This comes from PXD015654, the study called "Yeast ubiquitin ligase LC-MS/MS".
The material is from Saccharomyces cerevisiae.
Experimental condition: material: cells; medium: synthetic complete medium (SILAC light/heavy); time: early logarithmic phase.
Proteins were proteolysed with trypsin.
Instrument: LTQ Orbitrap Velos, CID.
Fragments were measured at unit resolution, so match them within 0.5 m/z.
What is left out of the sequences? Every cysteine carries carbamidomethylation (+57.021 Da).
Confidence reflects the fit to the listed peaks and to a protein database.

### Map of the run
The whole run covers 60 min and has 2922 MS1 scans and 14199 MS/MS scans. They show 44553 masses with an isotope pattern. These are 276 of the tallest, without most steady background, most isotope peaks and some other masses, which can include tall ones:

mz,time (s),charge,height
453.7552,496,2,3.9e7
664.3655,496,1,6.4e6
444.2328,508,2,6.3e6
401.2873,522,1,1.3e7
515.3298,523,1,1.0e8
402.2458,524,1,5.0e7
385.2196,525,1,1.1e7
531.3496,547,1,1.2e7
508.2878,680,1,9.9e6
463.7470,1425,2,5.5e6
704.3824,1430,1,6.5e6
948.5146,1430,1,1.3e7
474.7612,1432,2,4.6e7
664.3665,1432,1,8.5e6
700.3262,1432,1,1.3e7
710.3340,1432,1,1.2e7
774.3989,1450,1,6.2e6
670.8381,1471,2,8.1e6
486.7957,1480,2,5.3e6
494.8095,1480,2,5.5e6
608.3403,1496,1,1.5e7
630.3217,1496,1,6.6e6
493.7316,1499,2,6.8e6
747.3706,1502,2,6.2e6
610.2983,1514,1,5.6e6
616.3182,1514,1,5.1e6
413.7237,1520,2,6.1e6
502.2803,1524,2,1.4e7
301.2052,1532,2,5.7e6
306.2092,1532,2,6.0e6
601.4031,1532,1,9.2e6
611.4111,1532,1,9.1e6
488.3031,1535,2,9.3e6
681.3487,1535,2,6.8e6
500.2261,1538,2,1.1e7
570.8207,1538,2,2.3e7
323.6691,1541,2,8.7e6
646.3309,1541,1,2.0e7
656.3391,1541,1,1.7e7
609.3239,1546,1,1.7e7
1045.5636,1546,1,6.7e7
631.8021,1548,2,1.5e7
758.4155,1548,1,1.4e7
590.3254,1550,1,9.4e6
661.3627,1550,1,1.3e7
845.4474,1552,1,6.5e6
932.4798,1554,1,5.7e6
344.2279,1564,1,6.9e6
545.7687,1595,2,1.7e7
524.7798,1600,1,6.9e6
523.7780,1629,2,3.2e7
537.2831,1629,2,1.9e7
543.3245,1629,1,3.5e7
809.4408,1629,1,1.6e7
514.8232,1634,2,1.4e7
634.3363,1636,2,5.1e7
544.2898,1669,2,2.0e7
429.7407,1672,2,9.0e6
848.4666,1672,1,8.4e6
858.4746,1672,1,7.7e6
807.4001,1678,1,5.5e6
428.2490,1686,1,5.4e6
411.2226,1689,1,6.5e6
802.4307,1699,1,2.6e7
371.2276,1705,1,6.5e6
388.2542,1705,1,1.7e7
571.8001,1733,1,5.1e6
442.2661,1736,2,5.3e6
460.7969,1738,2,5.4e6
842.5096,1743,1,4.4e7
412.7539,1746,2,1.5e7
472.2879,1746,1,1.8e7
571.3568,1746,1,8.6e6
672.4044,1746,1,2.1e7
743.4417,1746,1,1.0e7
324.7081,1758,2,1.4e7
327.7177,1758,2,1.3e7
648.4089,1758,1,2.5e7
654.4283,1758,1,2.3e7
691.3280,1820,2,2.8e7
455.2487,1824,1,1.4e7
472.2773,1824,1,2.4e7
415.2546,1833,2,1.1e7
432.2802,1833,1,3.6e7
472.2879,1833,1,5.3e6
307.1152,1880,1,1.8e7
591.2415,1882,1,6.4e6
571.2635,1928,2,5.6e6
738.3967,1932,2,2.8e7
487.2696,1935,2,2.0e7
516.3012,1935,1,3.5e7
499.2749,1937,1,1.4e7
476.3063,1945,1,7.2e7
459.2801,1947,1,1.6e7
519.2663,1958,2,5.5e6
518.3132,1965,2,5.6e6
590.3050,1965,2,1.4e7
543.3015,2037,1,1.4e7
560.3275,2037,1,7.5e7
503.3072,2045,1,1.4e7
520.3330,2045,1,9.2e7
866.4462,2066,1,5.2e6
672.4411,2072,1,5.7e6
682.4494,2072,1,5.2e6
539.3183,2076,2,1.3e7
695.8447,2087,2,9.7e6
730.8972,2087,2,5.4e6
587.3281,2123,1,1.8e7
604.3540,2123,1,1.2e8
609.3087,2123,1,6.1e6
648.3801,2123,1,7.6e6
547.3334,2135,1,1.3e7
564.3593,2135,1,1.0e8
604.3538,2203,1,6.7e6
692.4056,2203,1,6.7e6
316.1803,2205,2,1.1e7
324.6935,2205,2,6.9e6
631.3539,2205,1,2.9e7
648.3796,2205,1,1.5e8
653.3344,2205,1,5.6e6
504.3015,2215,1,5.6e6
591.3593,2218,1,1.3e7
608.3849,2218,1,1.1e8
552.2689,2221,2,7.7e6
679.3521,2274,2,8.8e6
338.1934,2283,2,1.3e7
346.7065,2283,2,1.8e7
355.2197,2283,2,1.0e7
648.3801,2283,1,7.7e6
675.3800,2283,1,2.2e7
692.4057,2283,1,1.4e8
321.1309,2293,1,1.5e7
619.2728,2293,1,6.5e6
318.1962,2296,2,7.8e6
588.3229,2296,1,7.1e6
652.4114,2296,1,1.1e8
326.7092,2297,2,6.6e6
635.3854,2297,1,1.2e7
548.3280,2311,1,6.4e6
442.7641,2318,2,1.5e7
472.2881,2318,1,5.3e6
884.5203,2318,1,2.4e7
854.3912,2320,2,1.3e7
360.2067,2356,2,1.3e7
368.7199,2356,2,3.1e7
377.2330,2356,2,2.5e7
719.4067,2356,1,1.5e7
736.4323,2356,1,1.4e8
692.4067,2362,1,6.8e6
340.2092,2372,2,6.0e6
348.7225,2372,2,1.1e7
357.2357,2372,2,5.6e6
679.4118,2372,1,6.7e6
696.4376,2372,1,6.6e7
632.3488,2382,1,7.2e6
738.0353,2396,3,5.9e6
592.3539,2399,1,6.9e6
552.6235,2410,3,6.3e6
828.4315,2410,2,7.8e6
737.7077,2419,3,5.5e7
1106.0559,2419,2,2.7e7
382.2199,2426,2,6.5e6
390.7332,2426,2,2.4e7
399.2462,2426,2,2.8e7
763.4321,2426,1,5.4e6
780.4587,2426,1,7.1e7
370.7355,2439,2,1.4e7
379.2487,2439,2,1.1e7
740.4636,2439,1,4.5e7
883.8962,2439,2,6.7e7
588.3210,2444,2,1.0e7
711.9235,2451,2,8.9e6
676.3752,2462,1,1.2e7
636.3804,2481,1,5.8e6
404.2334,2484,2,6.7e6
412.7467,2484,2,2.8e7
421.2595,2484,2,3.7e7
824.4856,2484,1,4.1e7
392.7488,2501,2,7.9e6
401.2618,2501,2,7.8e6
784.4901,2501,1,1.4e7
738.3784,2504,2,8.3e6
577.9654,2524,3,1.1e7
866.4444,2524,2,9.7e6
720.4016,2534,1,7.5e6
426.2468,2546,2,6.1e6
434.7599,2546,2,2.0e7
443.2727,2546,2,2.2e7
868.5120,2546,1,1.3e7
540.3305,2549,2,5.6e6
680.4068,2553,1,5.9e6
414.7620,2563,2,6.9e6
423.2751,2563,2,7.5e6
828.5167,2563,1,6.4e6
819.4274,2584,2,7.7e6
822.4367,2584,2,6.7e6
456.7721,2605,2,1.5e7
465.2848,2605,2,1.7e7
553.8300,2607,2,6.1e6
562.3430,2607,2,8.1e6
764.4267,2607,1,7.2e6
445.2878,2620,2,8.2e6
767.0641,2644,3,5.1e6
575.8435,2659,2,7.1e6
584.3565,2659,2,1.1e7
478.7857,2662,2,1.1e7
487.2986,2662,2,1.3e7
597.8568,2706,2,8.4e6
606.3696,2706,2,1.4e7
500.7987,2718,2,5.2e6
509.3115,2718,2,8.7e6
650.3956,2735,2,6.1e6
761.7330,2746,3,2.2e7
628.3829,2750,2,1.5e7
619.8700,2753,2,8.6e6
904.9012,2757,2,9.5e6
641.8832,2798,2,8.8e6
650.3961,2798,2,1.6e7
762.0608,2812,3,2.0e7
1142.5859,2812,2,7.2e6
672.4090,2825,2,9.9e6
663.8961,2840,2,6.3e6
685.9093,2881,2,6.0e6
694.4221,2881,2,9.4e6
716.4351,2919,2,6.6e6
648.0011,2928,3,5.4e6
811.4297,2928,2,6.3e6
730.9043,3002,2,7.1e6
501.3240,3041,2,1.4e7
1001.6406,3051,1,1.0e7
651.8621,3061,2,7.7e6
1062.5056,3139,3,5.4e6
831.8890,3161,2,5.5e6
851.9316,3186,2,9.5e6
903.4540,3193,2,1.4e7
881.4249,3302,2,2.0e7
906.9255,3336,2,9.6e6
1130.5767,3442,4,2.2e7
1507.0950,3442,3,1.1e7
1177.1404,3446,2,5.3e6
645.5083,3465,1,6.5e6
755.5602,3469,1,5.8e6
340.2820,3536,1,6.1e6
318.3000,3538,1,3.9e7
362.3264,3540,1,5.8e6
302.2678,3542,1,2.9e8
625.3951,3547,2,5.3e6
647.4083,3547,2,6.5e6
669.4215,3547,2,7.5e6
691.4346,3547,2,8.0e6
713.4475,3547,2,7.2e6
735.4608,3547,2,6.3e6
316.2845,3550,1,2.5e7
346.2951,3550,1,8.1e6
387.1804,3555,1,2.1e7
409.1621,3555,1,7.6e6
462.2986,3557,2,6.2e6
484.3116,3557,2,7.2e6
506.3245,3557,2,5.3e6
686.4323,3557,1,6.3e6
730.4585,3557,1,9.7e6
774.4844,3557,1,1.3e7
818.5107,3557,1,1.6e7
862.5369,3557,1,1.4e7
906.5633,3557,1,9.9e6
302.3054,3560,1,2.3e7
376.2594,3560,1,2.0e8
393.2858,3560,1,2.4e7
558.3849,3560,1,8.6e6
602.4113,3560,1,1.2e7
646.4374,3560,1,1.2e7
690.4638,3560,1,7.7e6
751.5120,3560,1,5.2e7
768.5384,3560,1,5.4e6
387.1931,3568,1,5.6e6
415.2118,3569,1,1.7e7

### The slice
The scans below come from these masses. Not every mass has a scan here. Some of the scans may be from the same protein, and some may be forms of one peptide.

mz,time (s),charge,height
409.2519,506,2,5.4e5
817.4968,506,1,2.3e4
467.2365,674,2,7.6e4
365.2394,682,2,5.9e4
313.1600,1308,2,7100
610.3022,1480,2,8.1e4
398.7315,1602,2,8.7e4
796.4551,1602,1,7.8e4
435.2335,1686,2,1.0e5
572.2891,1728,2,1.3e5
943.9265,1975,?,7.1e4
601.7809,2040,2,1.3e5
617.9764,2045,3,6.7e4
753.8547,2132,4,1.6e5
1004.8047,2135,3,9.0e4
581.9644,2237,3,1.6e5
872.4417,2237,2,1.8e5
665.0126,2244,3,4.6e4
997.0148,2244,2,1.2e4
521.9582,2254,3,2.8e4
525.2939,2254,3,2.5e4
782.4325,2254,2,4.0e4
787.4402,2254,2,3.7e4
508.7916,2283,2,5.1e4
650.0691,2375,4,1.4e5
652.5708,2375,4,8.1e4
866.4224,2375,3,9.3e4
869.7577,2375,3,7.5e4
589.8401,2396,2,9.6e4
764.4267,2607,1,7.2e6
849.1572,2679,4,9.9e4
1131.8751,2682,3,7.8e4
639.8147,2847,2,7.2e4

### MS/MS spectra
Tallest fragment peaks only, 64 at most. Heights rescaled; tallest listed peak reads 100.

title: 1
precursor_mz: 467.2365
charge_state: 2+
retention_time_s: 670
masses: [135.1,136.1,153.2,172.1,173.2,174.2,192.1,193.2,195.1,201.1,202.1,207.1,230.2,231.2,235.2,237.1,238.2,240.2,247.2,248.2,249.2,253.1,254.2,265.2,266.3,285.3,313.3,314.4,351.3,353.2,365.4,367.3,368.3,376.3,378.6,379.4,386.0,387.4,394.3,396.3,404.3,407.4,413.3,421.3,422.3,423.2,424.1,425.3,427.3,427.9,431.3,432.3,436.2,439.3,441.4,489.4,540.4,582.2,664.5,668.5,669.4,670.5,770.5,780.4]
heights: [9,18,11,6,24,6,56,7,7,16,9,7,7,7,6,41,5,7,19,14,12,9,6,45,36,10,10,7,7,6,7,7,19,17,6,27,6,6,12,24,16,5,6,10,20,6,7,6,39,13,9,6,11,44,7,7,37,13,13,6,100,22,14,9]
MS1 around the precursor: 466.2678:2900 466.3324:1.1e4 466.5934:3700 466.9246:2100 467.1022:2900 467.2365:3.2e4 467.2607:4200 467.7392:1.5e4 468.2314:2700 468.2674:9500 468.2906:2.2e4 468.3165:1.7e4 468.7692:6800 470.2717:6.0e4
Best candidate: YTELNQR(+10.01)
Confidence: high, 99%
Not ruled out: none in contention
Protein: Protein INO2 (INO2, P26798)
Assignments: [(313.3, "y2"), (427.3, "y3"), (540.4, "y4"), (669.4, "y5"), (770.5, "y6"), (265.2, "b2"), (394.3, "b3"), (247.2, "b2-H2O"), (376.3, "b3-H2O"), (489.4, "b4-H2O"), (237.1, "a2"), (670.5, "y5 13C")]

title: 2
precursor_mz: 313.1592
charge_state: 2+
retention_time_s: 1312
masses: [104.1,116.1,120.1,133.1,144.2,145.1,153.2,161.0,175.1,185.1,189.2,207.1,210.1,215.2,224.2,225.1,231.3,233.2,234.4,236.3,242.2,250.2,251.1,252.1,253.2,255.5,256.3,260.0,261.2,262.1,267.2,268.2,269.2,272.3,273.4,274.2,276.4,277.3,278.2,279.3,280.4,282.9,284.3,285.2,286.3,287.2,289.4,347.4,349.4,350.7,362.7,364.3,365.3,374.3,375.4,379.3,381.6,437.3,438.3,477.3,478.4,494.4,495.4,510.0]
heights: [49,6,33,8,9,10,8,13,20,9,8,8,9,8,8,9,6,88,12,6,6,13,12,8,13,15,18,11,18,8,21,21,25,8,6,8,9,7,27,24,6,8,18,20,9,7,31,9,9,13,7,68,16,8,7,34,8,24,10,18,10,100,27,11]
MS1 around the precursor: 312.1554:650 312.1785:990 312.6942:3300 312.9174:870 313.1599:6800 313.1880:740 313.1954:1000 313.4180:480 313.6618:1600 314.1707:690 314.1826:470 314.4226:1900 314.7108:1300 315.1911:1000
Best candidate: no confident match

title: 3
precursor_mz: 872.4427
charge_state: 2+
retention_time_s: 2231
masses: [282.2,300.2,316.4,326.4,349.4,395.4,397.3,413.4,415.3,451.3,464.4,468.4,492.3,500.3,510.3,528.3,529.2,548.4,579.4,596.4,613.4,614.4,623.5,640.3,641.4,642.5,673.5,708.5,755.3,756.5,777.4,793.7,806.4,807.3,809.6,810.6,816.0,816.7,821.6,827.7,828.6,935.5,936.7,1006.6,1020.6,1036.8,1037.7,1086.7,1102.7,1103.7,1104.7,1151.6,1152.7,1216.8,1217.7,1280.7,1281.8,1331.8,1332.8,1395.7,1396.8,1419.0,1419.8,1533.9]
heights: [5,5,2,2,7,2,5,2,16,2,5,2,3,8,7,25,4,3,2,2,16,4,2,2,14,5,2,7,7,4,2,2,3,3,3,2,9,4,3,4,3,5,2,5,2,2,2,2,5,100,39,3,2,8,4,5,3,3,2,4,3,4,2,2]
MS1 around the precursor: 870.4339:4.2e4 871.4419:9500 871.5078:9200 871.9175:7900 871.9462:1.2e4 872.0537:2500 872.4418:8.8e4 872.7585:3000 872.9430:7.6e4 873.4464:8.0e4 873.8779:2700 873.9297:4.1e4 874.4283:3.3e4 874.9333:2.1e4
Best candidate: IPDSDIPANIEDDPVK(+6.02)
Confidence: high, 99%
Not ruled out: none in contention
Protein: Protein INO2 (INO2, P26798)
Assignments: [(349.4, "y3"), (464.4, "y4"), (579.4, "y5"), (708.5, "y6"), (821.6, "y7"), (935.5, "y8"), (468.4, "y8(2+)"), (1006.6, "y9"), (1103.7, "y10"), (1216.8, "y11"), (1331.8, "y12"), (1419.0, "y13"), (1533.9, "y14"), (816.0, "y15(2+)"), (326.4, "b3"), (413.4, "b4"), (528.3, "b5"), (641.4, "b6"), (809.6, "b8"), (1280.7, "b12"), (1395.7, "b13"), (1086.7, "y10-NH3"), (395.4, "b4-H2O"), (510.3, "b5-H2O"), (623.5, "b6-H2O"), (500.3, "a5"), (613.4, "a6"), (529.2, "b5 13C"), (642.5, "b6 13C"), (810.6, "b8 13C"), (936.7, "y8 13C"), (1104.7, "y10 13C"), (1217.7, "y11 13C"), (1281.8, "b12 13C"), (1332.8, "y12 13C"), (1396.8, "b13 13C"), (1419.8, "y13 13C")]

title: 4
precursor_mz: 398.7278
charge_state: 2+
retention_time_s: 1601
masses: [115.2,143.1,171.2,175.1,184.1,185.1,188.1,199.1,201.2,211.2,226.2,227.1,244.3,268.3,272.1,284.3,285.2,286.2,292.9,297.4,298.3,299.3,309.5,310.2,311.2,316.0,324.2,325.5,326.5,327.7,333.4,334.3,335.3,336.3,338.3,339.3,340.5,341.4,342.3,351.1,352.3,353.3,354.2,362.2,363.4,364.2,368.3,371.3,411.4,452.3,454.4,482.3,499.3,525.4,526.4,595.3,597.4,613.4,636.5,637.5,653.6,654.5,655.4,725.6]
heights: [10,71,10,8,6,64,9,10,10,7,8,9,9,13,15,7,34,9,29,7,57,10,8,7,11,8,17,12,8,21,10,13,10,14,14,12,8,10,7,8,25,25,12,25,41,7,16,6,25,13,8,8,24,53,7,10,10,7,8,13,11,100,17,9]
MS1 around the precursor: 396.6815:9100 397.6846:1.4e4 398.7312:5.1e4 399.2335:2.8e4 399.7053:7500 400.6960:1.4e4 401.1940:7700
Best candidate: AAENLLR(+10.01)
Confidence: fairly high, 90%
Not ruled out: none in contention
Protein: Probable kynurenine--oxoglutarate transaminase BNA3 (BNA3, P47039)
Assignments: [(185.1, "y1"), (298.3, "y2"), (411.4, "y3"), (525.4, "y4"), (654.5, "y5"), (327.7, "y5(2+)"), (725.6, "y6"), (363.4, "y6(2+)"), (143.1, "b2"), (272.1, "b3"), (499.3, "b5"), (636.5, "y5-H2O"), (368.3, "b4-H2O"), (482.3, "b5-NH3"), (595.3, "b6-NH3"), (115.2, "a2"), (526.4, "y4 13C"), (655.4, "y5 13C")]

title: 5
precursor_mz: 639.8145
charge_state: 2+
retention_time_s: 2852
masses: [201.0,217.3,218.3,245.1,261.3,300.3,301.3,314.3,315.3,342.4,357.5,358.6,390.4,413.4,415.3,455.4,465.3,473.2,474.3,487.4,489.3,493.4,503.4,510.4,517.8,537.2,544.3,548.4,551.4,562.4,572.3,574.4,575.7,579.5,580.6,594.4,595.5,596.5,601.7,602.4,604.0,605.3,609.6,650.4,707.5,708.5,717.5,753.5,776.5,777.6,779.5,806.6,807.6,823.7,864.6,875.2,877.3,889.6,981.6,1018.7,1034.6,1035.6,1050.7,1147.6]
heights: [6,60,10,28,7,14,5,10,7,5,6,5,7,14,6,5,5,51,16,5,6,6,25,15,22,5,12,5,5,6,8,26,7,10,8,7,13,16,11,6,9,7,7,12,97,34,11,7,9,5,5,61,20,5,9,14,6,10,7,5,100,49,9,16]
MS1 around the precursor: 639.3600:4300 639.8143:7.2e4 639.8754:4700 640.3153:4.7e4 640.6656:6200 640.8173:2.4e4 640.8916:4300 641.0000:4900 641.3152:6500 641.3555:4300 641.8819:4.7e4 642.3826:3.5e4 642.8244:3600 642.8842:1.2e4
Best candidate: MPWFVDINEK
Confidence: fairly high, 90%
Not ruled out: none in contention
Protein: Maintenance of telomere capping protein 4 (MTC4, P38335)
Assignments: [(390.4, "y3"), (503.4, "y4"), (717.5, "y6"), (864.6, "y7"), (1050.7, "y8"), (1147.6, "y9"), (574.4, "y9(2+)"), (415.3, "b3"), (562.4, "b4"), (776.5, "b6"), (889.6, "b7"), (544.3, "b4-H2O"), (201.0, "a2"), (777.6, "b6 13C")]

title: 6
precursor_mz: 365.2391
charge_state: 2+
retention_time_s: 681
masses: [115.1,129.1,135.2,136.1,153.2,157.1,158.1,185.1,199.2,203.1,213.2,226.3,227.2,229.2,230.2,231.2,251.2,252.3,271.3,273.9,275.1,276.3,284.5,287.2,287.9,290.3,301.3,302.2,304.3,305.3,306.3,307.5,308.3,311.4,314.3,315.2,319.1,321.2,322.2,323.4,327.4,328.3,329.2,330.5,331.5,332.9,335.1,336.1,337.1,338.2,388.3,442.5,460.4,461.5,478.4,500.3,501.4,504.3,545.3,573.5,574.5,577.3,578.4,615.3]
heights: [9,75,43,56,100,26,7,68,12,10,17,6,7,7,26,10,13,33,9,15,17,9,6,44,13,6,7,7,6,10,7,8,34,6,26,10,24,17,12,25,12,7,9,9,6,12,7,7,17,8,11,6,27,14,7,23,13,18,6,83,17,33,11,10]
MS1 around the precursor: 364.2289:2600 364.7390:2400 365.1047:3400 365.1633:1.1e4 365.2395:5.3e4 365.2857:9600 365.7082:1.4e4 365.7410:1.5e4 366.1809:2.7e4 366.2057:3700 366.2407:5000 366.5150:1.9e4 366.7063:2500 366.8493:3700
Best candidate: GVLHAVK(+6.02)
Confidence: high, 99%
Not ruled out: none in contention
Protein: Enolase 1 (ENO1, P00924)
Assignments: [(153.2, "y1"), (252.3, "y2"), (323.4, "y3"), (460.4, "y4"), (573.5, "y5"), (287.2, "y5(2+)"), (157.1, "b2"), (478.4, "b5"), (577.3, "b6"), (135.2, "y1-H2O"), (305.3, "y3-H2O"), (129.1, "a2"), (574.5, "y5 13C"), (578.4, "b6 13C")]

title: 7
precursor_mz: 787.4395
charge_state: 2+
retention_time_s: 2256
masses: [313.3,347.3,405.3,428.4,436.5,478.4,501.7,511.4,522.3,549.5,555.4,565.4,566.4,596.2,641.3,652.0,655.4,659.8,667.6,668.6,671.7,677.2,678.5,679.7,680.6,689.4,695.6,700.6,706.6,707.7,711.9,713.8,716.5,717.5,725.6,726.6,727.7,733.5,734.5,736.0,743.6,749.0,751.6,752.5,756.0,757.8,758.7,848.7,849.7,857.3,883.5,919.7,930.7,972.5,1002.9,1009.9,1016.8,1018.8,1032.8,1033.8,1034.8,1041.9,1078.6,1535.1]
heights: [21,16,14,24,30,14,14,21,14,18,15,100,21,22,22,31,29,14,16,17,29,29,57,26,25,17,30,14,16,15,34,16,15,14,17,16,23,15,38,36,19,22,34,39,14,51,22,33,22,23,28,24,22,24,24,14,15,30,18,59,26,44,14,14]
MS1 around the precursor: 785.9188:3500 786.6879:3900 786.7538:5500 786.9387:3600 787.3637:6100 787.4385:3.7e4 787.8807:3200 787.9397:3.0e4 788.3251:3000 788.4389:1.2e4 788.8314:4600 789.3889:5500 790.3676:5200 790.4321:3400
Best candidate: AISLGVNAAVIHDAGR(+10.01)
Confidence: high, 99%
Not ruled out: none in contention
Protein: Peptidyl-tRNA hydrolase 2 (PTH2, P34222)
Assignments: [(313.3, "y3"), (428.4, "y4"), (565.4, "y5"), (678.5, "y6"), (848.7, "y8"), (919.7, "y9"), (1033.8, "y10"), (652.0, "y13(2+)"), (655.4, "b7"), (1009.9, "b11"), (695.6, "y14(2+) or b15(2+)"), (566.4, "y5 13C"), (849.7, "y8 13C"), (1034.8, "y10 13C")]

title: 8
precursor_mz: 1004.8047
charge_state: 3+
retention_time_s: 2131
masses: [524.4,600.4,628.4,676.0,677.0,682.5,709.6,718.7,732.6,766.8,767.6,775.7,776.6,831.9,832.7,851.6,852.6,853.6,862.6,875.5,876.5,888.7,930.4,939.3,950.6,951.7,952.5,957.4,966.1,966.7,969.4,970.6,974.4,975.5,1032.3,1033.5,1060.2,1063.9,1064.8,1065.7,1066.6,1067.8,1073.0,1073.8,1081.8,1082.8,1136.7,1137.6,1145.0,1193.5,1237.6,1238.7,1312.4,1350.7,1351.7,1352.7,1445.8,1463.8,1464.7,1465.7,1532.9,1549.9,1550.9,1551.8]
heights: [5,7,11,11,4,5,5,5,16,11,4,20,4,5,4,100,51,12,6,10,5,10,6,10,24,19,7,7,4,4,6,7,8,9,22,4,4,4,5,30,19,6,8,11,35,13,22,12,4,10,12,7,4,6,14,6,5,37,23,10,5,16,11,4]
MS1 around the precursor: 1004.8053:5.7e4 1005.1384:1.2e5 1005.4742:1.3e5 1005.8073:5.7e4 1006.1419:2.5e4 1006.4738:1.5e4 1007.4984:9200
Best candidate: YPETHPHSNTGELPTNTADVPTEFTTR
Confidence: high, 99%
Not ruled out: none in contention
Protein: Protein INO2 (INO2, P26798)
Assignments: [(524.4, "y4"), (851.6, "y7"), (950.6, "y8"), (1065.7, "y9"), (1136.7, "y10"), (1237.6, "y11"), (1351.7, "y12"), (1549.9, "y14"), (775.7, "y14(2+)"), (975.5, "y18(2+)"), (1193.5, "y22(2+)"), (1312.4, "y24(2+)"), (875.5, "y24(3+)"), (628.4, "b5"), (862.6, "b7"), (1350.7, "b12"), (676.0, "b12(2+)"), (1463.8, "b13"), (732.6, "b13(2+)"), (888.7, "b16(2+)"), (939.3, "b17(2+)"), (974.4, "b18(2+)"), (1032.3, "b19(2+)"), (1081.8, "b20(2+)"), (1445.8, "b13-H2O"), (600.4, "a5"), (852.6, "y7 13C"), (1066.6, "y9 13C"), (1137.6, "y10 13C"), (1238.7, "y11 13C"), (1352.7, "y12 13C"), (1464.7, "b13 13C"), (1550.9, "y14 13C")]

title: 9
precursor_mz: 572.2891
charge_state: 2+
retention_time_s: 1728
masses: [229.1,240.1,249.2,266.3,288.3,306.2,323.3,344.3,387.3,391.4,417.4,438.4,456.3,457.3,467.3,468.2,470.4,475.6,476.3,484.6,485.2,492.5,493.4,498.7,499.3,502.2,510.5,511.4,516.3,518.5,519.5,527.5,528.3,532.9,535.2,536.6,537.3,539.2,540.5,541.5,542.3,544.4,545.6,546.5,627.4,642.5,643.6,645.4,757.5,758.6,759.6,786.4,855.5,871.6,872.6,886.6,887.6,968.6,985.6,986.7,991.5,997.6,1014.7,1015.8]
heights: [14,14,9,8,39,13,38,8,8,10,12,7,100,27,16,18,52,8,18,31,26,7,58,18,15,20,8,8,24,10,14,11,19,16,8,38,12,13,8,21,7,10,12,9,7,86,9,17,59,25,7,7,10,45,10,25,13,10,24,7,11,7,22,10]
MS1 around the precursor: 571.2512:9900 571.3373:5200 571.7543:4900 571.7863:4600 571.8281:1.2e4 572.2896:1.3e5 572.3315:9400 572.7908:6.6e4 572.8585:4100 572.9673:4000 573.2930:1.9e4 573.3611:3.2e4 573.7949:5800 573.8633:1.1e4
Best candidate: ASNNDATFGIK(+6.02)
Confidence: high, 99%
Not ruled out: none in contention
Protein: Glucose-signaling factor 2 (GSF2, Q04697)
Assignments: [(266.3, "y2"), (323.3, "y3"), (470.4, "y4"), (642.5, "y6"), (757.5, "y7"), (871.6, "y8"), (985.6, "y9"), (493.4, "y9(2+)"), (387.3, "b4"), (502.2, "b5"), (991.5, "b10"), (249.2, "y2-NH3"), (968.6, "y9-NH3"), (485.2, "b5-NH3"), (643.6, "y6 13C"), (758.6, "y7 13C"), (872.6, "y8 13C"), (986.7, "y9 13C")]

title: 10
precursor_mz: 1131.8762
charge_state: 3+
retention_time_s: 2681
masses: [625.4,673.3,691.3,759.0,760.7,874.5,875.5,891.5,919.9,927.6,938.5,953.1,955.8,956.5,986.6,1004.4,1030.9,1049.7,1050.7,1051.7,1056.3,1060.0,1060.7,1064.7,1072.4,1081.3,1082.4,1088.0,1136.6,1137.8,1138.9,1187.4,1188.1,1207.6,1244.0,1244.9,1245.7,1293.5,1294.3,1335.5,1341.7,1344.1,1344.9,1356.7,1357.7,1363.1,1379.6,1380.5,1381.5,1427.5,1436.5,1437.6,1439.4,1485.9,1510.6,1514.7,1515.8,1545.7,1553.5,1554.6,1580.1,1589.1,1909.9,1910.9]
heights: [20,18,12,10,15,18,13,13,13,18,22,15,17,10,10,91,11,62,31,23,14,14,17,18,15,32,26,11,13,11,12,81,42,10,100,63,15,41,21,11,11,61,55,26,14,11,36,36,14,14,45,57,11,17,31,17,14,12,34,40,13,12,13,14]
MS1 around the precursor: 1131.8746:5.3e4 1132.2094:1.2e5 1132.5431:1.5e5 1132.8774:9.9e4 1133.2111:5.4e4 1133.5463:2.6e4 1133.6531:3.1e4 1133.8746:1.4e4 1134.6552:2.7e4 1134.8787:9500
Best candidate: GCASFNATVIVLNHPGQISAGYSPVLDCHTAH
Confidence: high, 99%
Not ruled out: none in contention
Protein: Elongation factor 1-alpha (TEF1, P02994)
Assignments: [(625.4, "y5"), (1049.7, "y9"), (1136.6, "y10"), (1356.7, "y12"), (1514.7, "y14"), (1909.9, "y18"), (955.8, "y18(2+)"), (1081.3, "y20(2+)"), (759.0, "y21(3+)"), (1187.4, "y22(2+)"), (1244.0, "y23(2+)"), (1293.5, "y24(2+)"), (1344.1, "y25(2+)"), (1379.6, "y26(2+)"), (1436.5, "y27(2+)"), (1553.5, "y29(2+)"), (1589.1, "y30(2+)"), (1060.0, "y30(3+)"), (691.3, "b7-NH3"), (891.5, "b9-NH3"), (1427.5, "y27-H2O(2+) or y13"), (1050.7, "y9 13C"), (1357.7, "y12 13C"), (1515.8, "y14 13C"), (1910.9, "y18 13C")]

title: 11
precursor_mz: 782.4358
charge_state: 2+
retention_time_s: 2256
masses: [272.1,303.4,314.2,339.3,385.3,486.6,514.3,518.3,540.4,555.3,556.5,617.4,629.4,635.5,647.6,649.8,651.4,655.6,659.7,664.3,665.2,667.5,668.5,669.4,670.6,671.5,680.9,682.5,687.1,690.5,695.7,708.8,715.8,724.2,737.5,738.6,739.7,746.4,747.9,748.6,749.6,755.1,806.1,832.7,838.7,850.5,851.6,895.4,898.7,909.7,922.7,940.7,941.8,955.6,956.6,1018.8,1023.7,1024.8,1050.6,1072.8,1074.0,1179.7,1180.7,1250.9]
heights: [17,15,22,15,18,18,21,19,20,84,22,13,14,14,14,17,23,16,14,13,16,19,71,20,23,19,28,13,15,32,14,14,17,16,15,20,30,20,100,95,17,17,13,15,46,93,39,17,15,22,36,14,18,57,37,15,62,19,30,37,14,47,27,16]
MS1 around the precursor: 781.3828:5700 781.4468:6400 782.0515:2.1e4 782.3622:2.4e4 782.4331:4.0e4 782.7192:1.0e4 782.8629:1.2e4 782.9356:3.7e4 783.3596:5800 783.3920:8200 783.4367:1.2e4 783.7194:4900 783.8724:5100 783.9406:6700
Compared with scan 7, this peptide measures about 10.01 Da lighter. Recurring here: scan 7's b7. Shifted by that mass: that scan's y3 to 303.4, y5 to 555.3, y6 to 668.5, y8 to 838.7, y9 to 909.7.
Best candidate: AISLGVNAAVIHDAGR
Confidence: high, 99%
Not ruled out: none in contention
Protein: Peptidyl-tRNA hydrolase 2 (PTH2, P34222)
Assignments: [(303.4, "y3"), (555.3, "y5"), (668.5, "y6"), (838.7, "y8"), (909.7, "y9"), (1023.7, "y10"), (1179.7, "y12"), (690.5, "y14(2+)"), (272.1, "b3"), (385.3, "b4"), (655.6, "b7"), (651.4, "y6-NH3"), (556.5, "y5 13C"), (669.4, "y6 13C"), (1024.8, "y10 13C"), (1180.7, "y12 13C")]

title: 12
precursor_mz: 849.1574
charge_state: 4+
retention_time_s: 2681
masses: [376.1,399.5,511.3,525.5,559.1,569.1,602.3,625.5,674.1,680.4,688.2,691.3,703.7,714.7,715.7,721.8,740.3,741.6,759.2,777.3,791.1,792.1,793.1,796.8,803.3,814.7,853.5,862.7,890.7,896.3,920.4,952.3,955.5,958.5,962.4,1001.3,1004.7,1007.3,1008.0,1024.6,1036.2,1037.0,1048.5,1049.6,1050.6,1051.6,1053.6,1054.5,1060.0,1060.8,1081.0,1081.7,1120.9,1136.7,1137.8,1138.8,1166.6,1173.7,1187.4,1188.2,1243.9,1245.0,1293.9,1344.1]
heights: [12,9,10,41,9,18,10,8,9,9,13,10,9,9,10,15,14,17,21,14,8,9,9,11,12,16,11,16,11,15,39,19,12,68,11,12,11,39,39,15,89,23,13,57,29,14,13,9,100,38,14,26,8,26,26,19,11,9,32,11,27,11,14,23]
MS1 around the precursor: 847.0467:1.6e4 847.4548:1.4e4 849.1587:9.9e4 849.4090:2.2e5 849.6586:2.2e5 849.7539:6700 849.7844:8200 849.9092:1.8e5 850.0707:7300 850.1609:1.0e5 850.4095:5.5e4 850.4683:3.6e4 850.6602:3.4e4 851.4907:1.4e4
Same neutral mass as scan 10, in a different charge state and at about the same time. Recurring here: that scan's y9, y10, y18(2+), y20(2+), y22(2+), y23(2+), y25(2+) and y30(3+).
Best candidate: GCASFNATVIVLNHPGQISAGYSPVLDCHTAH
Confidence: high, 99%
Not ruled out: none in contention
Protein: Elongation factor 1-alpha (TEF1, P02994)
Assignments: [(625.5, "y5"), (740.3, "y6"), (853.5, "y7"), (1049.6, "y9"), (525.5, "y9(2+)"), (1136.7, "y10"), (569.1, "y10(2+)"), (814.7, "y15(2+)"), (955.5, "y18(2+)"), (1081.0, "y20(2+)"), (1187.4, "y22(2+)"), (1243.9, "y23(2+)"), (862.7, "y24(3+)"), (1344.1, "y25(2+)"), (1007.3, "y28(3+)"), (1036.2, "y29(3+)"), (1060.0, "y30(3+)"), (376.1, "b4"), (691.3, "b7-NH3"), (1050.6, "y9 13C")]

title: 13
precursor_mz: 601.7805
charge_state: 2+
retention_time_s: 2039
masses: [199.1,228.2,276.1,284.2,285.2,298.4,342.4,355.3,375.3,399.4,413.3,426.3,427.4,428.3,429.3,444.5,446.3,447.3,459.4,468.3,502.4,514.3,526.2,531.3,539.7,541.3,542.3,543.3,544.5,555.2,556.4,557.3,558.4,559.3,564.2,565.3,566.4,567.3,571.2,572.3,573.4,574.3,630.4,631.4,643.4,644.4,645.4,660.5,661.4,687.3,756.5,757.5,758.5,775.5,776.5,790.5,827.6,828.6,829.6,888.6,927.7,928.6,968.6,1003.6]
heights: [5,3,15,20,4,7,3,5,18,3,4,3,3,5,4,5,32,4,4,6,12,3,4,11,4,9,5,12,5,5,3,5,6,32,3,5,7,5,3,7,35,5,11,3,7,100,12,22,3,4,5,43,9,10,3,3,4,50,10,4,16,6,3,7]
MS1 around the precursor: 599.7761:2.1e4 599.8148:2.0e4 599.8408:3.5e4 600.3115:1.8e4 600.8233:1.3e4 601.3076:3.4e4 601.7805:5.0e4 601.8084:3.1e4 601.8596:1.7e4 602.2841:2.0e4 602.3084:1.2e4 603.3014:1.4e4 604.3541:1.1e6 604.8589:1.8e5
Best candidate: DCVAIACDLR(+10.01)
Confidence: high, 99%
Not ruled out: none in contention
Protein: Proteasome subunit beta type-3 (PUP3, P25451)
Assignments: [(298.4, "y2"), (413.3, "y3"), (573.4, "y4"), (644.4, "y5"), (757.5, "y6"), (828.6, "y7"), (927.7, "y8"), (276.1, "b2"), (375.3, "b3"), (446.3, "b4"), (559.3, "b5"), (630.4, "b6"), (790.5, "b7"), (428.3, "b4-H2O"), (541.3, "b5-H2O"), (531.3, "a5"), (447.3, "b4 13C"), (574.3, "y4 13C"), (631.4, "b6 13C"), (645.4, "y5 13C"), (758.5, "y6 13C"), (829.6, "y7 13C"), (928.6, "y8 13C")]

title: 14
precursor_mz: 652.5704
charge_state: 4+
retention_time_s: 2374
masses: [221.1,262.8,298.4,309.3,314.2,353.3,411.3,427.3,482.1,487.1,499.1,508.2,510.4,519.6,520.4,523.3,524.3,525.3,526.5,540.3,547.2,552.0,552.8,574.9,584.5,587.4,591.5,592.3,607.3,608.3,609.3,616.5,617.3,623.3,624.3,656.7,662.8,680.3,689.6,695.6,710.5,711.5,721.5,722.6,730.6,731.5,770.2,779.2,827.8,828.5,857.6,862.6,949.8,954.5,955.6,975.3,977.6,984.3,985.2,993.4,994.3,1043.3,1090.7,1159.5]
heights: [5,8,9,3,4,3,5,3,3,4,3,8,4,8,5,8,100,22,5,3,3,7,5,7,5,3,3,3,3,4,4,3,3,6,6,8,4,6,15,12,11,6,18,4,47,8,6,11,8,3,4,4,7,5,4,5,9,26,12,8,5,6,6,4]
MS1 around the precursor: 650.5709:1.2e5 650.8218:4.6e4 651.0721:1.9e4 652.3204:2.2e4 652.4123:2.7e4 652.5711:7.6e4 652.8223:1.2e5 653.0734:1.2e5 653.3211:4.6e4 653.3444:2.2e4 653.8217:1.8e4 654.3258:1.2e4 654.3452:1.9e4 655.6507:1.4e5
Best candidate: EGPHQPIGNDHYNPPPFSVPEIR(+10.01)
Confidence: high, 99%
Not ruled out: none in contention
Protein: Protein INO2 (INO2, P26798)
Assignments: [(298.4, "y2"), (427.3, "y3"), (524.3, "y4"), (710.5, "y6"), (857.6, "y7"), (954.5, "y8"), (730.6, "b13(2+)"), (779.2, "b14(2+)"), (827.8, "b15(2+)"), (695.6, "b19(3+)"), (721.5, "b13-H2O(2+)"), (656.7, "b18-H2O(3+) or b18-NH3(3+)"), (525.3, "y4 13C"), (711.5, "y6 13C")]

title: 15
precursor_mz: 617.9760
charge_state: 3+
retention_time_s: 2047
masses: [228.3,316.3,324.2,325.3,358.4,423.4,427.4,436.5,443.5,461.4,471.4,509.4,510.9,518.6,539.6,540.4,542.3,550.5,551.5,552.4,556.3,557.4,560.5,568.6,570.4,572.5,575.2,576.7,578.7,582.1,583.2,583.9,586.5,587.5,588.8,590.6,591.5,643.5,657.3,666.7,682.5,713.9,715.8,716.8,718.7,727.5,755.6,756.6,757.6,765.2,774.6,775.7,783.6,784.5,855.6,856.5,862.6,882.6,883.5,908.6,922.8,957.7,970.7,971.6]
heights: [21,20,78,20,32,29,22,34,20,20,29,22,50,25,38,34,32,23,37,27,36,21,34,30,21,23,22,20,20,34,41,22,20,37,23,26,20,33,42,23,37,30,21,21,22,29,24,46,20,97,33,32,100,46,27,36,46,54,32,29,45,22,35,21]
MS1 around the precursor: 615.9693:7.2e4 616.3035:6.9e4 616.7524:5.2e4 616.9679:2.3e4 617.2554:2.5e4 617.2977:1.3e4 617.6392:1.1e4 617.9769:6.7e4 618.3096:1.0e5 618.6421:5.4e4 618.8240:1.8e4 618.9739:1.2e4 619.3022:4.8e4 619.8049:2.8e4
Best candidate: WHVTYSPVVTNDHYK(+6.02)
Confidence: high, 99%
Not ruled out: none in contention
Protein: Protein DIA1 (DIA1, P54005)
Assignments: [(316.3, "y2"), (568.6, "y4"), (682.5, "y5"), (783.6, "y6"), (882.6, "y7"), (715.8, "y12(2+)"), (765.2, "y13(2+)"), (556.3, "y14(3+)"), (324.2, "b2"), (423.4, "b3"), (774.6, "b6"), (436.5, "b7(2+)"), (970.7, "b8"), (427.4, "b7-H2O(2+)"), (784.5, "y6 13C"), (883.5, "y7 13C"), (971.6, "b8 13C")]

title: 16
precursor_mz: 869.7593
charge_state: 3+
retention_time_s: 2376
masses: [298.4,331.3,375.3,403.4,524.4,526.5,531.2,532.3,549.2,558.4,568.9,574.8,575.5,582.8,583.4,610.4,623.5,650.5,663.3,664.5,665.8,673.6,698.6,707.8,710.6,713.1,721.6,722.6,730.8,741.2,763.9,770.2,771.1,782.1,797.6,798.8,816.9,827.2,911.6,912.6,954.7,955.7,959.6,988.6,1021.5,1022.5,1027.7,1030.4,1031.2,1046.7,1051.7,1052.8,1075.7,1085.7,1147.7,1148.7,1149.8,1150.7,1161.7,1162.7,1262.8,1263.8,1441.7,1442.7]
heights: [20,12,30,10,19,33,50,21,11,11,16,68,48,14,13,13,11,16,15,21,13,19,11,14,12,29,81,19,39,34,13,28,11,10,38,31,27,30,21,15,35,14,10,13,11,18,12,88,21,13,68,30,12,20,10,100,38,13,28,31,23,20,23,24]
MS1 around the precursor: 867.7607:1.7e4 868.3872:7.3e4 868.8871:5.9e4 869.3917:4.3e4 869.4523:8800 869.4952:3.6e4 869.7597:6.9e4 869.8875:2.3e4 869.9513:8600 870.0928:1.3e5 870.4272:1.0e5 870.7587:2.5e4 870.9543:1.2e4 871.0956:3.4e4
Same neutral mass as scan 14, in a different charge state and at about the same time. The peaks in common include that scan's b13(2+), y2, y4, y6 and y8.
Best candidate: EGPHQPIGNDHYNPPPFSVPEIR(+10.01)
Confidence: high, 99%
Not ruled out: none in contention
Protein: Protein INO2 (INO2, P26798)
Assignments: [(298.4, "y2"), (524.4, "y4"), (623.5, "y5"), (710.6, "y6"), (954.7, "y8"), (1051.7, "y9"), (526.5, "y9(2+)"), (1148.7, "y10"), (1262.8, "y11"), (782.1, "y13(2+)"), (1030.4, "y18(2+)"), (1162.7, "y20(2+)"), (549.2, "b5"), (673.6, "b12(2+)"), (730.8, "b13(2+)"), (403.4, "b4-H2O"), (531.2, "b5-H2O"), (664.5, "b12-H2O(2+)"), (1441.7, "b13-H2O"), (721.6, "b13-H2O(2+)"), (955.7, "y8 13C"), (1052.8, "y9 13C"), (1149.8, "y10 13C"), (1263.8, "y11 13C")]

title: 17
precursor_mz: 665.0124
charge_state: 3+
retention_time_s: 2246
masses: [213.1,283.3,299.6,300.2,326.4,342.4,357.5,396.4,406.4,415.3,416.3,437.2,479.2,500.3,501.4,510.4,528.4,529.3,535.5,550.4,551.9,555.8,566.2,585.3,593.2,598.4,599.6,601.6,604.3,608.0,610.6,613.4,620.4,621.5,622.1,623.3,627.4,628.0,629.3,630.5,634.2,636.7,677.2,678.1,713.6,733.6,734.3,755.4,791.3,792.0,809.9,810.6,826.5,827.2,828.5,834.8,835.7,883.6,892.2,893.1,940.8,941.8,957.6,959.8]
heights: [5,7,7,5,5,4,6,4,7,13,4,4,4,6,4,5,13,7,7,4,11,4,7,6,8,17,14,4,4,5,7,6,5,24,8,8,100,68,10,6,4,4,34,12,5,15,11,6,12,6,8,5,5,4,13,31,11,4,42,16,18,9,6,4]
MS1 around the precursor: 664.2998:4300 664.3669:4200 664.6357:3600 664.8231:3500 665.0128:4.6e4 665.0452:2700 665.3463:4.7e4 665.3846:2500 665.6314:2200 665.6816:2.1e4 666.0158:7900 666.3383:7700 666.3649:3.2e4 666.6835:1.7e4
Compared with scan 3, this peptide measures about 249.14 Da heavier. Shared peaks include scan 3's b3 and b5. Moved by the same mass, divided by the ion's charge: scan 3's y3 to 598.4 (y5 here), y4 to 713.6 (y6 here), y5 to 828.5 (y7 here), y6 to 957.6 (y8 here), y15(2+) to 940.8 (y17(2+) here).
Best candidate: IPDSDIPANIEDDPVKVR
Confidence: high, 99%
Not ruled out: none in contention
Protein: Protein INO2 (INO2, P26798)
Assignments: [(598.4, "y5"), (713.6, "y6"), (828.5, "y7"), (957.6, "y8"), (677.2, "y12(2+)"), (733.6, "y13(2+)"), (834.8, "y15(2+)"), (892.2, "y16(2+)"), (940.8, "y17(2+)"), (627.4, "y17(3+)"), (326.4, "b3"), (528.4, "b5"), (623.3, "b6-H2O"), (791.3, "y14(2+) or b8-H2O")]

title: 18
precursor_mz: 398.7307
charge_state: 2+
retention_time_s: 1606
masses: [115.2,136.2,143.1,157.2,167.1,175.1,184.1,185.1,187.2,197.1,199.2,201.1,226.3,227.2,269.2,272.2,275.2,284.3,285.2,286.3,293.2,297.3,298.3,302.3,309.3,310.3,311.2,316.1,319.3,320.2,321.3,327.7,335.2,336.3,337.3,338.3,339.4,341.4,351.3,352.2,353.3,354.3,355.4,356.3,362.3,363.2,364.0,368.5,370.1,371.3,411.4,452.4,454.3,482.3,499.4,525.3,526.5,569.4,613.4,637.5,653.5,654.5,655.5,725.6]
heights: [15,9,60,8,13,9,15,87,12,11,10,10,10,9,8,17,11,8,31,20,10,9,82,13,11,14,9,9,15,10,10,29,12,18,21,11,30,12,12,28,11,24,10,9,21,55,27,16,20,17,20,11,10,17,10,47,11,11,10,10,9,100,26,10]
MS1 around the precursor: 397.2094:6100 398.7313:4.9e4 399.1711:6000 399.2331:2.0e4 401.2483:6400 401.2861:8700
Same precursor as scan 4 and at about the same time. The peaks in common include that scan's b3, y1, y2, y3, y4, y5, y6 and y6(2+).
Best candidate: AAENLLR(+10.01)
Confidence: high, 99%
Not ruled out: none in contention
Protein: Probable kynurenine--oxoglutarate transaminase BNA3 (BNA3, P47039)
Assignments: [(185.1, "y1"), (298.3, "y2"), (411.4, "y3"), (525.3, "y4"), (654.5, "y5"), (725.6, "y6"), (363.2, "y6(2+)"), (143.1, "b2"), (272.2, "b3"), (482.3, "b5-NH3"), (115.2, "a2"), (526.5, "y4 13C"), (655.5, "y5 13C")]

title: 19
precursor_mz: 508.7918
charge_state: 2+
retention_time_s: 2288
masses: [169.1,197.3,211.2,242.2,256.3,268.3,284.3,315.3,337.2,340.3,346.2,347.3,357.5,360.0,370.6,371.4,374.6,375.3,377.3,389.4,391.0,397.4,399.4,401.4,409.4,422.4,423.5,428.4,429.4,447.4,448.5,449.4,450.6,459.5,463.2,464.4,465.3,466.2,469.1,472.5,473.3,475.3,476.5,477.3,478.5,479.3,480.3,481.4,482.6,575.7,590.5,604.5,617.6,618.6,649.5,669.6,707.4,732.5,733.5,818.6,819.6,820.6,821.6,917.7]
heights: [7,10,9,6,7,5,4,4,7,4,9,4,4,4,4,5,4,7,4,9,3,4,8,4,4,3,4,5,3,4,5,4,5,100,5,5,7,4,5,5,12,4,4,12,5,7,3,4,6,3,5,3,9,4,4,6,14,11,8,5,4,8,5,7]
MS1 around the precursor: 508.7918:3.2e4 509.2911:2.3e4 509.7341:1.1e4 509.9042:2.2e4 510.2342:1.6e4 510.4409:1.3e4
Best candidate: VPLYDIYK(+6.02)
Confidence: high, 98%
Not ruled out: none in contention
Protein: Protein DIA1 (DIA1, P54005)
Assignments: [(707.4, "y5"), (820.6, "y6"), (917.7, "y7"), (459.5, "y7(2+)"), (197.3, "b2"), (473.3, "b4"), (169.1, "a2"), (821.6, "y6 13C")]

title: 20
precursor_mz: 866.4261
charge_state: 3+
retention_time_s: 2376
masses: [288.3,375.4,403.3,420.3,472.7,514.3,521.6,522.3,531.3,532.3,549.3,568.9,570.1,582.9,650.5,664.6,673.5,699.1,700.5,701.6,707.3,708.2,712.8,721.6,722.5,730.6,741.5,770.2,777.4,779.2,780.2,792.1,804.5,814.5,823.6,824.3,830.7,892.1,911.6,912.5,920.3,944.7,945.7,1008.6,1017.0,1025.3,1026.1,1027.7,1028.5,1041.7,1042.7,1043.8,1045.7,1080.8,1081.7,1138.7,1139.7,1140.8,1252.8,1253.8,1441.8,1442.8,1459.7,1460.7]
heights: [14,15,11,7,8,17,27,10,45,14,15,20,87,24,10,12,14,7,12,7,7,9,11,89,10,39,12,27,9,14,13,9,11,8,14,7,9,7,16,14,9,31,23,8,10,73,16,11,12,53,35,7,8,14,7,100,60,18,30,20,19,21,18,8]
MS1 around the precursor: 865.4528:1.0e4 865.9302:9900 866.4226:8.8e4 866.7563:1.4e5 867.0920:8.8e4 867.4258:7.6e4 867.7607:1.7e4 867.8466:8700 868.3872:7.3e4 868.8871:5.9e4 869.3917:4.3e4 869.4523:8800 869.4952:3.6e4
Relative to scan 14, this peptide measures about 10.00 Da lighter. The peaks in common include scan 14's b13(2+) and b14(2+). Moved by the same mass: that scan's y2 to 288.3, y4 to 514.3, y6 to 700.5, y8 to 944.7.
Best candidate: EGPHQPIGNDHYNPPPFSVPEIR
Confidence: high, 99%
Not ruled out: none in contention
Protein: Protein INO2 (INO2, P26798)
Assignments: [(288.3, "y2"), (514.3, "y4"), (700.5, "y6"), (944.7, "y8"), (472.7, "y8(2+)"), (1041.7, "y9"), (521.6, "y9(2+)"), (1138.7, "y10"), (570.1, "y10(2+)"), (1252.8, "y11"), (777.4, "y13(2+)"), (920.3, "y16(2+)"), (1025.3, "y18(2+)"), (804.5, "y21(3+)"), (823.6, "y22(3+)"), (549.3, "b5"), (1045.7, "b10"), (673.5, "b12(2+)"), (1459.7, "b13"), (730.6, "b13(2+)"), (779.2, "b14(2+)"), (403.3, "b4-H2O"), (531.3, "b5-H2O"), (741.5, "b7-H2O"), (1028.5, "b10-NH3"), (582.9, "b11-H2O(2+)"), (1441.8, "b13-H2O"), (721.6, "b13-H2O(2+)"), (945.7, "y8 13C"), (1139.7, "y10 13C"), (1253.8, "y11 13C"), (1460.7, "b13 13C")]

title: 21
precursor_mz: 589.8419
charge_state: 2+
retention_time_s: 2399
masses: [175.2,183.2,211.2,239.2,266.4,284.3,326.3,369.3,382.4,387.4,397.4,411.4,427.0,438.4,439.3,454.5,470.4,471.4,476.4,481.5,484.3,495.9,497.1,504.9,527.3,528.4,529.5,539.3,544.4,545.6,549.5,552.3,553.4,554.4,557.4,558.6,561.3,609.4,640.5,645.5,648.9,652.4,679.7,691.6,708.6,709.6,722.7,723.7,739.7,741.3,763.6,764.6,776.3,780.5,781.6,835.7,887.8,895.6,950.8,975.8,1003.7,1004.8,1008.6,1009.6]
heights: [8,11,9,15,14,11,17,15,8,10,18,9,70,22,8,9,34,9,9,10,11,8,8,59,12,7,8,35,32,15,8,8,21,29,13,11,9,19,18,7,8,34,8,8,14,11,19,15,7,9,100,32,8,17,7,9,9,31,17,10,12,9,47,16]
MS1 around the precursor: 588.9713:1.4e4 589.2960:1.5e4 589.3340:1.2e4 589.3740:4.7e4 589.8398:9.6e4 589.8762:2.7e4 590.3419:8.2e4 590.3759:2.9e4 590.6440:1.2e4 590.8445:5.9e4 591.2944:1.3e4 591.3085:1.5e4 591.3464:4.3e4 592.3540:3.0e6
Best candidate: AVLDQITGDLK(+6.02)
Confidence: high, 99%
Not ruled out: none in contention
Protein: Peptidyl-tRNA hydrolase 2 (PTH2, P34222)
Assignments: [(266.4, "y2"), (438.4, "y4"), (539.3, "y5"), (652.4, "y6"), (895.6, "y8"), (1008.6, "y9"), (504.9, "y9(2+)"), (554.4, "y10(2+)"), (284.3, "b3"), (527.3, "b5"), (640.5, "b6"), (741.3, "b7"), (780.5, "y7 or b8-H2O"), (439.3, "y4 13C"), (1009.6, "y9 13C")]

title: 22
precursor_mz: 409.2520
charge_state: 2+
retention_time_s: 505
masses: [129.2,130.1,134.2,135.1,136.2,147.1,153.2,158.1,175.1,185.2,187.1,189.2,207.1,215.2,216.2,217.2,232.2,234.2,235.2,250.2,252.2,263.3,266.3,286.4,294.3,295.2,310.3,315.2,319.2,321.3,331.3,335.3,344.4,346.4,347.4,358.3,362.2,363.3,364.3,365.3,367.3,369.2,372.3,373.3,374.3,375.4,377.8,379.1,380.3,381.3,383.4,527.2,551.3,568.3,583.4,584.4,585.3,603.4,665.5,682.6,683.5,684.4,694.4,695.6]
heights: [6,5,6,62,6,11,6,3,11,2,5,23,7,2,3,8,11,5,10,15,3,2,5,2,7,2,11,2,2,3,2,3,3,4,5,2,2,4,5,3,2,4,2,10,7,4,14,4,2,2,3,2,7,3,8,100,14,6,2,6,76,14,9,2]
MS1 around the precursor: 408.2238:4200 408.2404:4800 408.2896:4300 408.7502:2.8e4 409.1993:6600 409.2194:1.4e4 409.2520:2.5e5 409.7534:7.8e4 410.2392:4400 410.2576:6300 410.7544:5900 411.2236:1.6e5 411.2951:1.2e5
Best candidate: K(+6.02)VGYNPK(+6.02)
Confidence: high, 99%
Not ruled out: none in contention
Protein: Elongation factor 1-alpha (TEF1, P02994)
Assignments: [(153.2, "y1"), (250.2, "y2"), (364.3, "y3"), (584.4, "y5"), (683.5, "y6"), (234.2, "b2"), (568.3, "b5"), (135.1, "y1-H2O"), (232.2, "y2-H2O"), (216.2, "b2-H2O"), (217.2, "b2-NH3"), (551.3, "b5-NH3"), (263.3, "a3"), (585.3, "y5 13C"), (684.4, "y6 13C")]

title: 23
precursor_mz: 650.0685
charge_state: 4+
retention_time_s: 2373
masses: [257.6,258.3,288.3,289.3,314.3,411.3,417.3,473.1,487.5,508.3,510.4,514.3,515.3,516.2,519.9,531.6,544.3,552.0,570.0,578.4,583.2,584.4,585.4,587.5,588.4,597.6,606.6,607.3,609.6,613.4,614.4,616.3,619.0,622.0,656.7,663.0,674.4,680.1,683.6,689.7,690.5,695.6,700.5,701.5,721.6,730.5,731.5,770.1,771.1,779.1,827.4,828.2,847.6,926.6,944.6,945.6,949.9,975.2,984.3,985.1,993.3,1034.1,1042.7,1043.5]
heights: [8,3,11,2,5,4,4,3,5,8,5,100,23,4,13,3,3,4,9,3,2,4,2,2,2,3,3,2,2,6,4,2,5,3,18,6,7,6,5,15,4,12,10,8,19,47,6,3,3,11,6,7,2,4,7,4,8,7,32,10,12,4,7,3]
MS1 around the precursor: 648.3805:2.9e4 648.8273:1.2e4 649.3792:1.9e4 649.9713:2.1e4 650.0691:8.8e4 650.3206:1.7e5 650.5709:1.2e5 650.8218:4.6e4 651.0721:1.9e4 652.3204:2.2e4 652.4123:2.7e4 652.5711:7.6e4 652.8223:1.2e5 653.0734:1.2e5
Same neutral mass as scan 20, in a different charge state and at about the same time. The peaks in common include scan 20's b13(2+), b14(2+), y2, y4, y6, y8 and y10(2+).
Best candidate: EGPHQPIGNDHYNPPPFSVPEIR
Confidence: fairly high, 90%
Not ruled out: none in contention
Protein: Protein INO2 (INO2, P26798)
Assignments: [(288.3, "y2"), (417.3, "y3"), (514.3, "y4"), (613.4, "y5"), (700.5, "y6"), (847.6, "y7"), (944.6, "y8"), (570.0, "y10(2+)"), (730.5, "b13(2+)"), (779.1, "b14(2+)"), (519.9, "b14(3+)"), (827.4, "b15(2+)"), (993.3, "b18(2+)"), (1042.7, "b19(2+)"), (695.6, "b19(3+)"), (926.6, "y8-H2O"), (721.6, "b13-H2O(2+)"), (984.3, "b18-H2O(2+)"), (515.3, "y4 13C"), (945.6, "y8 13C")]

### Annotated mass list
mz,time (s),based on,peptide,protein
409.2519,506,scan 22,K(+6.02)VGYNPK(+6.02),TEF1
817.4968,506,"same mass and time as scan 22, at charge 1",K(+6.02)VGYNPK(+6.02),TEF1
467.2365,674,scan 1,YTELNQR(+10.01),INO2
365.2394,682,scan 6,GVLHAVK(+6.02),ENO1
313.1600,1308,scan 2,unlabelled,-
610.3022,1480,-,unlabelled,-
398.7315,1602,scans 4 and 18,AAENLLR(+10.01),BNA3
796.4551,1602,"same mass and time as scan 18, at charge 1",AAENLLR(+10.01),BNA3
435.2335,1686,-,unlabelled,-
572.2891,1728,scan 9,ASNNDATFGIK(+6.02),GSF2
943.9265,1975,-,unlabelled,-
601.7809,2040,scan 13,DCVAIACDLR(+10.01),PUP3
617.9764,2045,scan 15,WHVTYSPVVTNDHYK(+6.02),DIA1
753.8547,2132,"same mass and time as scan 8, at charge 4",YPETHPHSNTGELPTNTADVPTEFTTR,INO2
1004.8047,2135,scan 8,YPETHPHSNTGELPTNTADVPTEFTTR,INO2
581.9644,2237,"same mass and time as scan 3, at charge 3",IPDSDIPANIEDDPVK(+6.02),INO2
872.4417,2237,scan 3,IPDSDIPANIEDDPVK(+6.02),INO2
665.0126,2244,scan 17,IPDSDIPANIEDDPVKVR,INO2
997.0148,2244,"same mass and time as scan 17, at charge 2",IPDSDIPANIEDDPVKVR,INO2
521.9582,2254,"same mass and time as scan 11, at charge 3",AISLGVNAAVIHDAGR,PTH2
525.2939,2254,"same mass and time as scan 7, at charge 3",AISLGVNAAVIHDAGR(+10.01),PTH2
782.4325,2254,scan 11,AISLGVNAAVIHDAGR,PTH2
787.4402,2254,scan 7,AISLGVNAAVIHDAGR(+10.01),PTH2
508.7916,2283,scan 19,VPLYDIYK(+6.02),DIA1
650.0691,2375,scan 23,EGPHQPIGNDHYNPPPFSVPEIR,INO2
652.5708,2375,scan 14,EGPHQPIGNDHYNPPPFSVPEIR(+10.01),INO2
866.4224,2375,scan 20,EGPHQPIGNDHYNPPPFSVPEIR,INO2
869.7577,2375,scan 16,EGPHQPIGNDHYNPPPFSVPEIR(+10.01),INO2
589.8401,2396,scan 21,AVLDQITGDLK(+6.02),PTH2
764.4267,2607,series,"probably an ethoxylated polymer, one of a series with steps of C2H4O",-
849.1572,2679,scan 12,GCASFNATVIVLNHPGQISAGYSPVLDCHTAH,TEF1
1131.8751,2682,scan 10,GCASFNATVIVLNHPGQISAGYSPVLDCHTAH,TEF1
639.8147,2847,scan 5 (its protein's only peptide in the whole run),MPWFVDINEK,MTC4 (rests on one peptide)

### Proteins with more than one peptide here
- Scans 1, 3, 8, 14, 16, 17, 20 and 23: 5 peptides of Protein INO2 (INO2, P26798). These scans cover residues 163-237 of its 304 residues.
- Scans 7, 11 and 21: 2 peptides of Peptidyl-tRNA hydrolase 2 (PTH2, P34222). These scans cover residues 162-177 and 196-206 of its 208 residues.
- Scans 10, 12 and 22: 2 peptides of Elongation factor 1-alpha (TEF1, P02994). These scans cover residues 178-184 and 334-365 of its 458 residues.
- Scans 15 and 19: 2 peptides of Protein DIA1 (DIA1, P54005). These scans cover residues 145-152 and 196-210 of its 336 residues.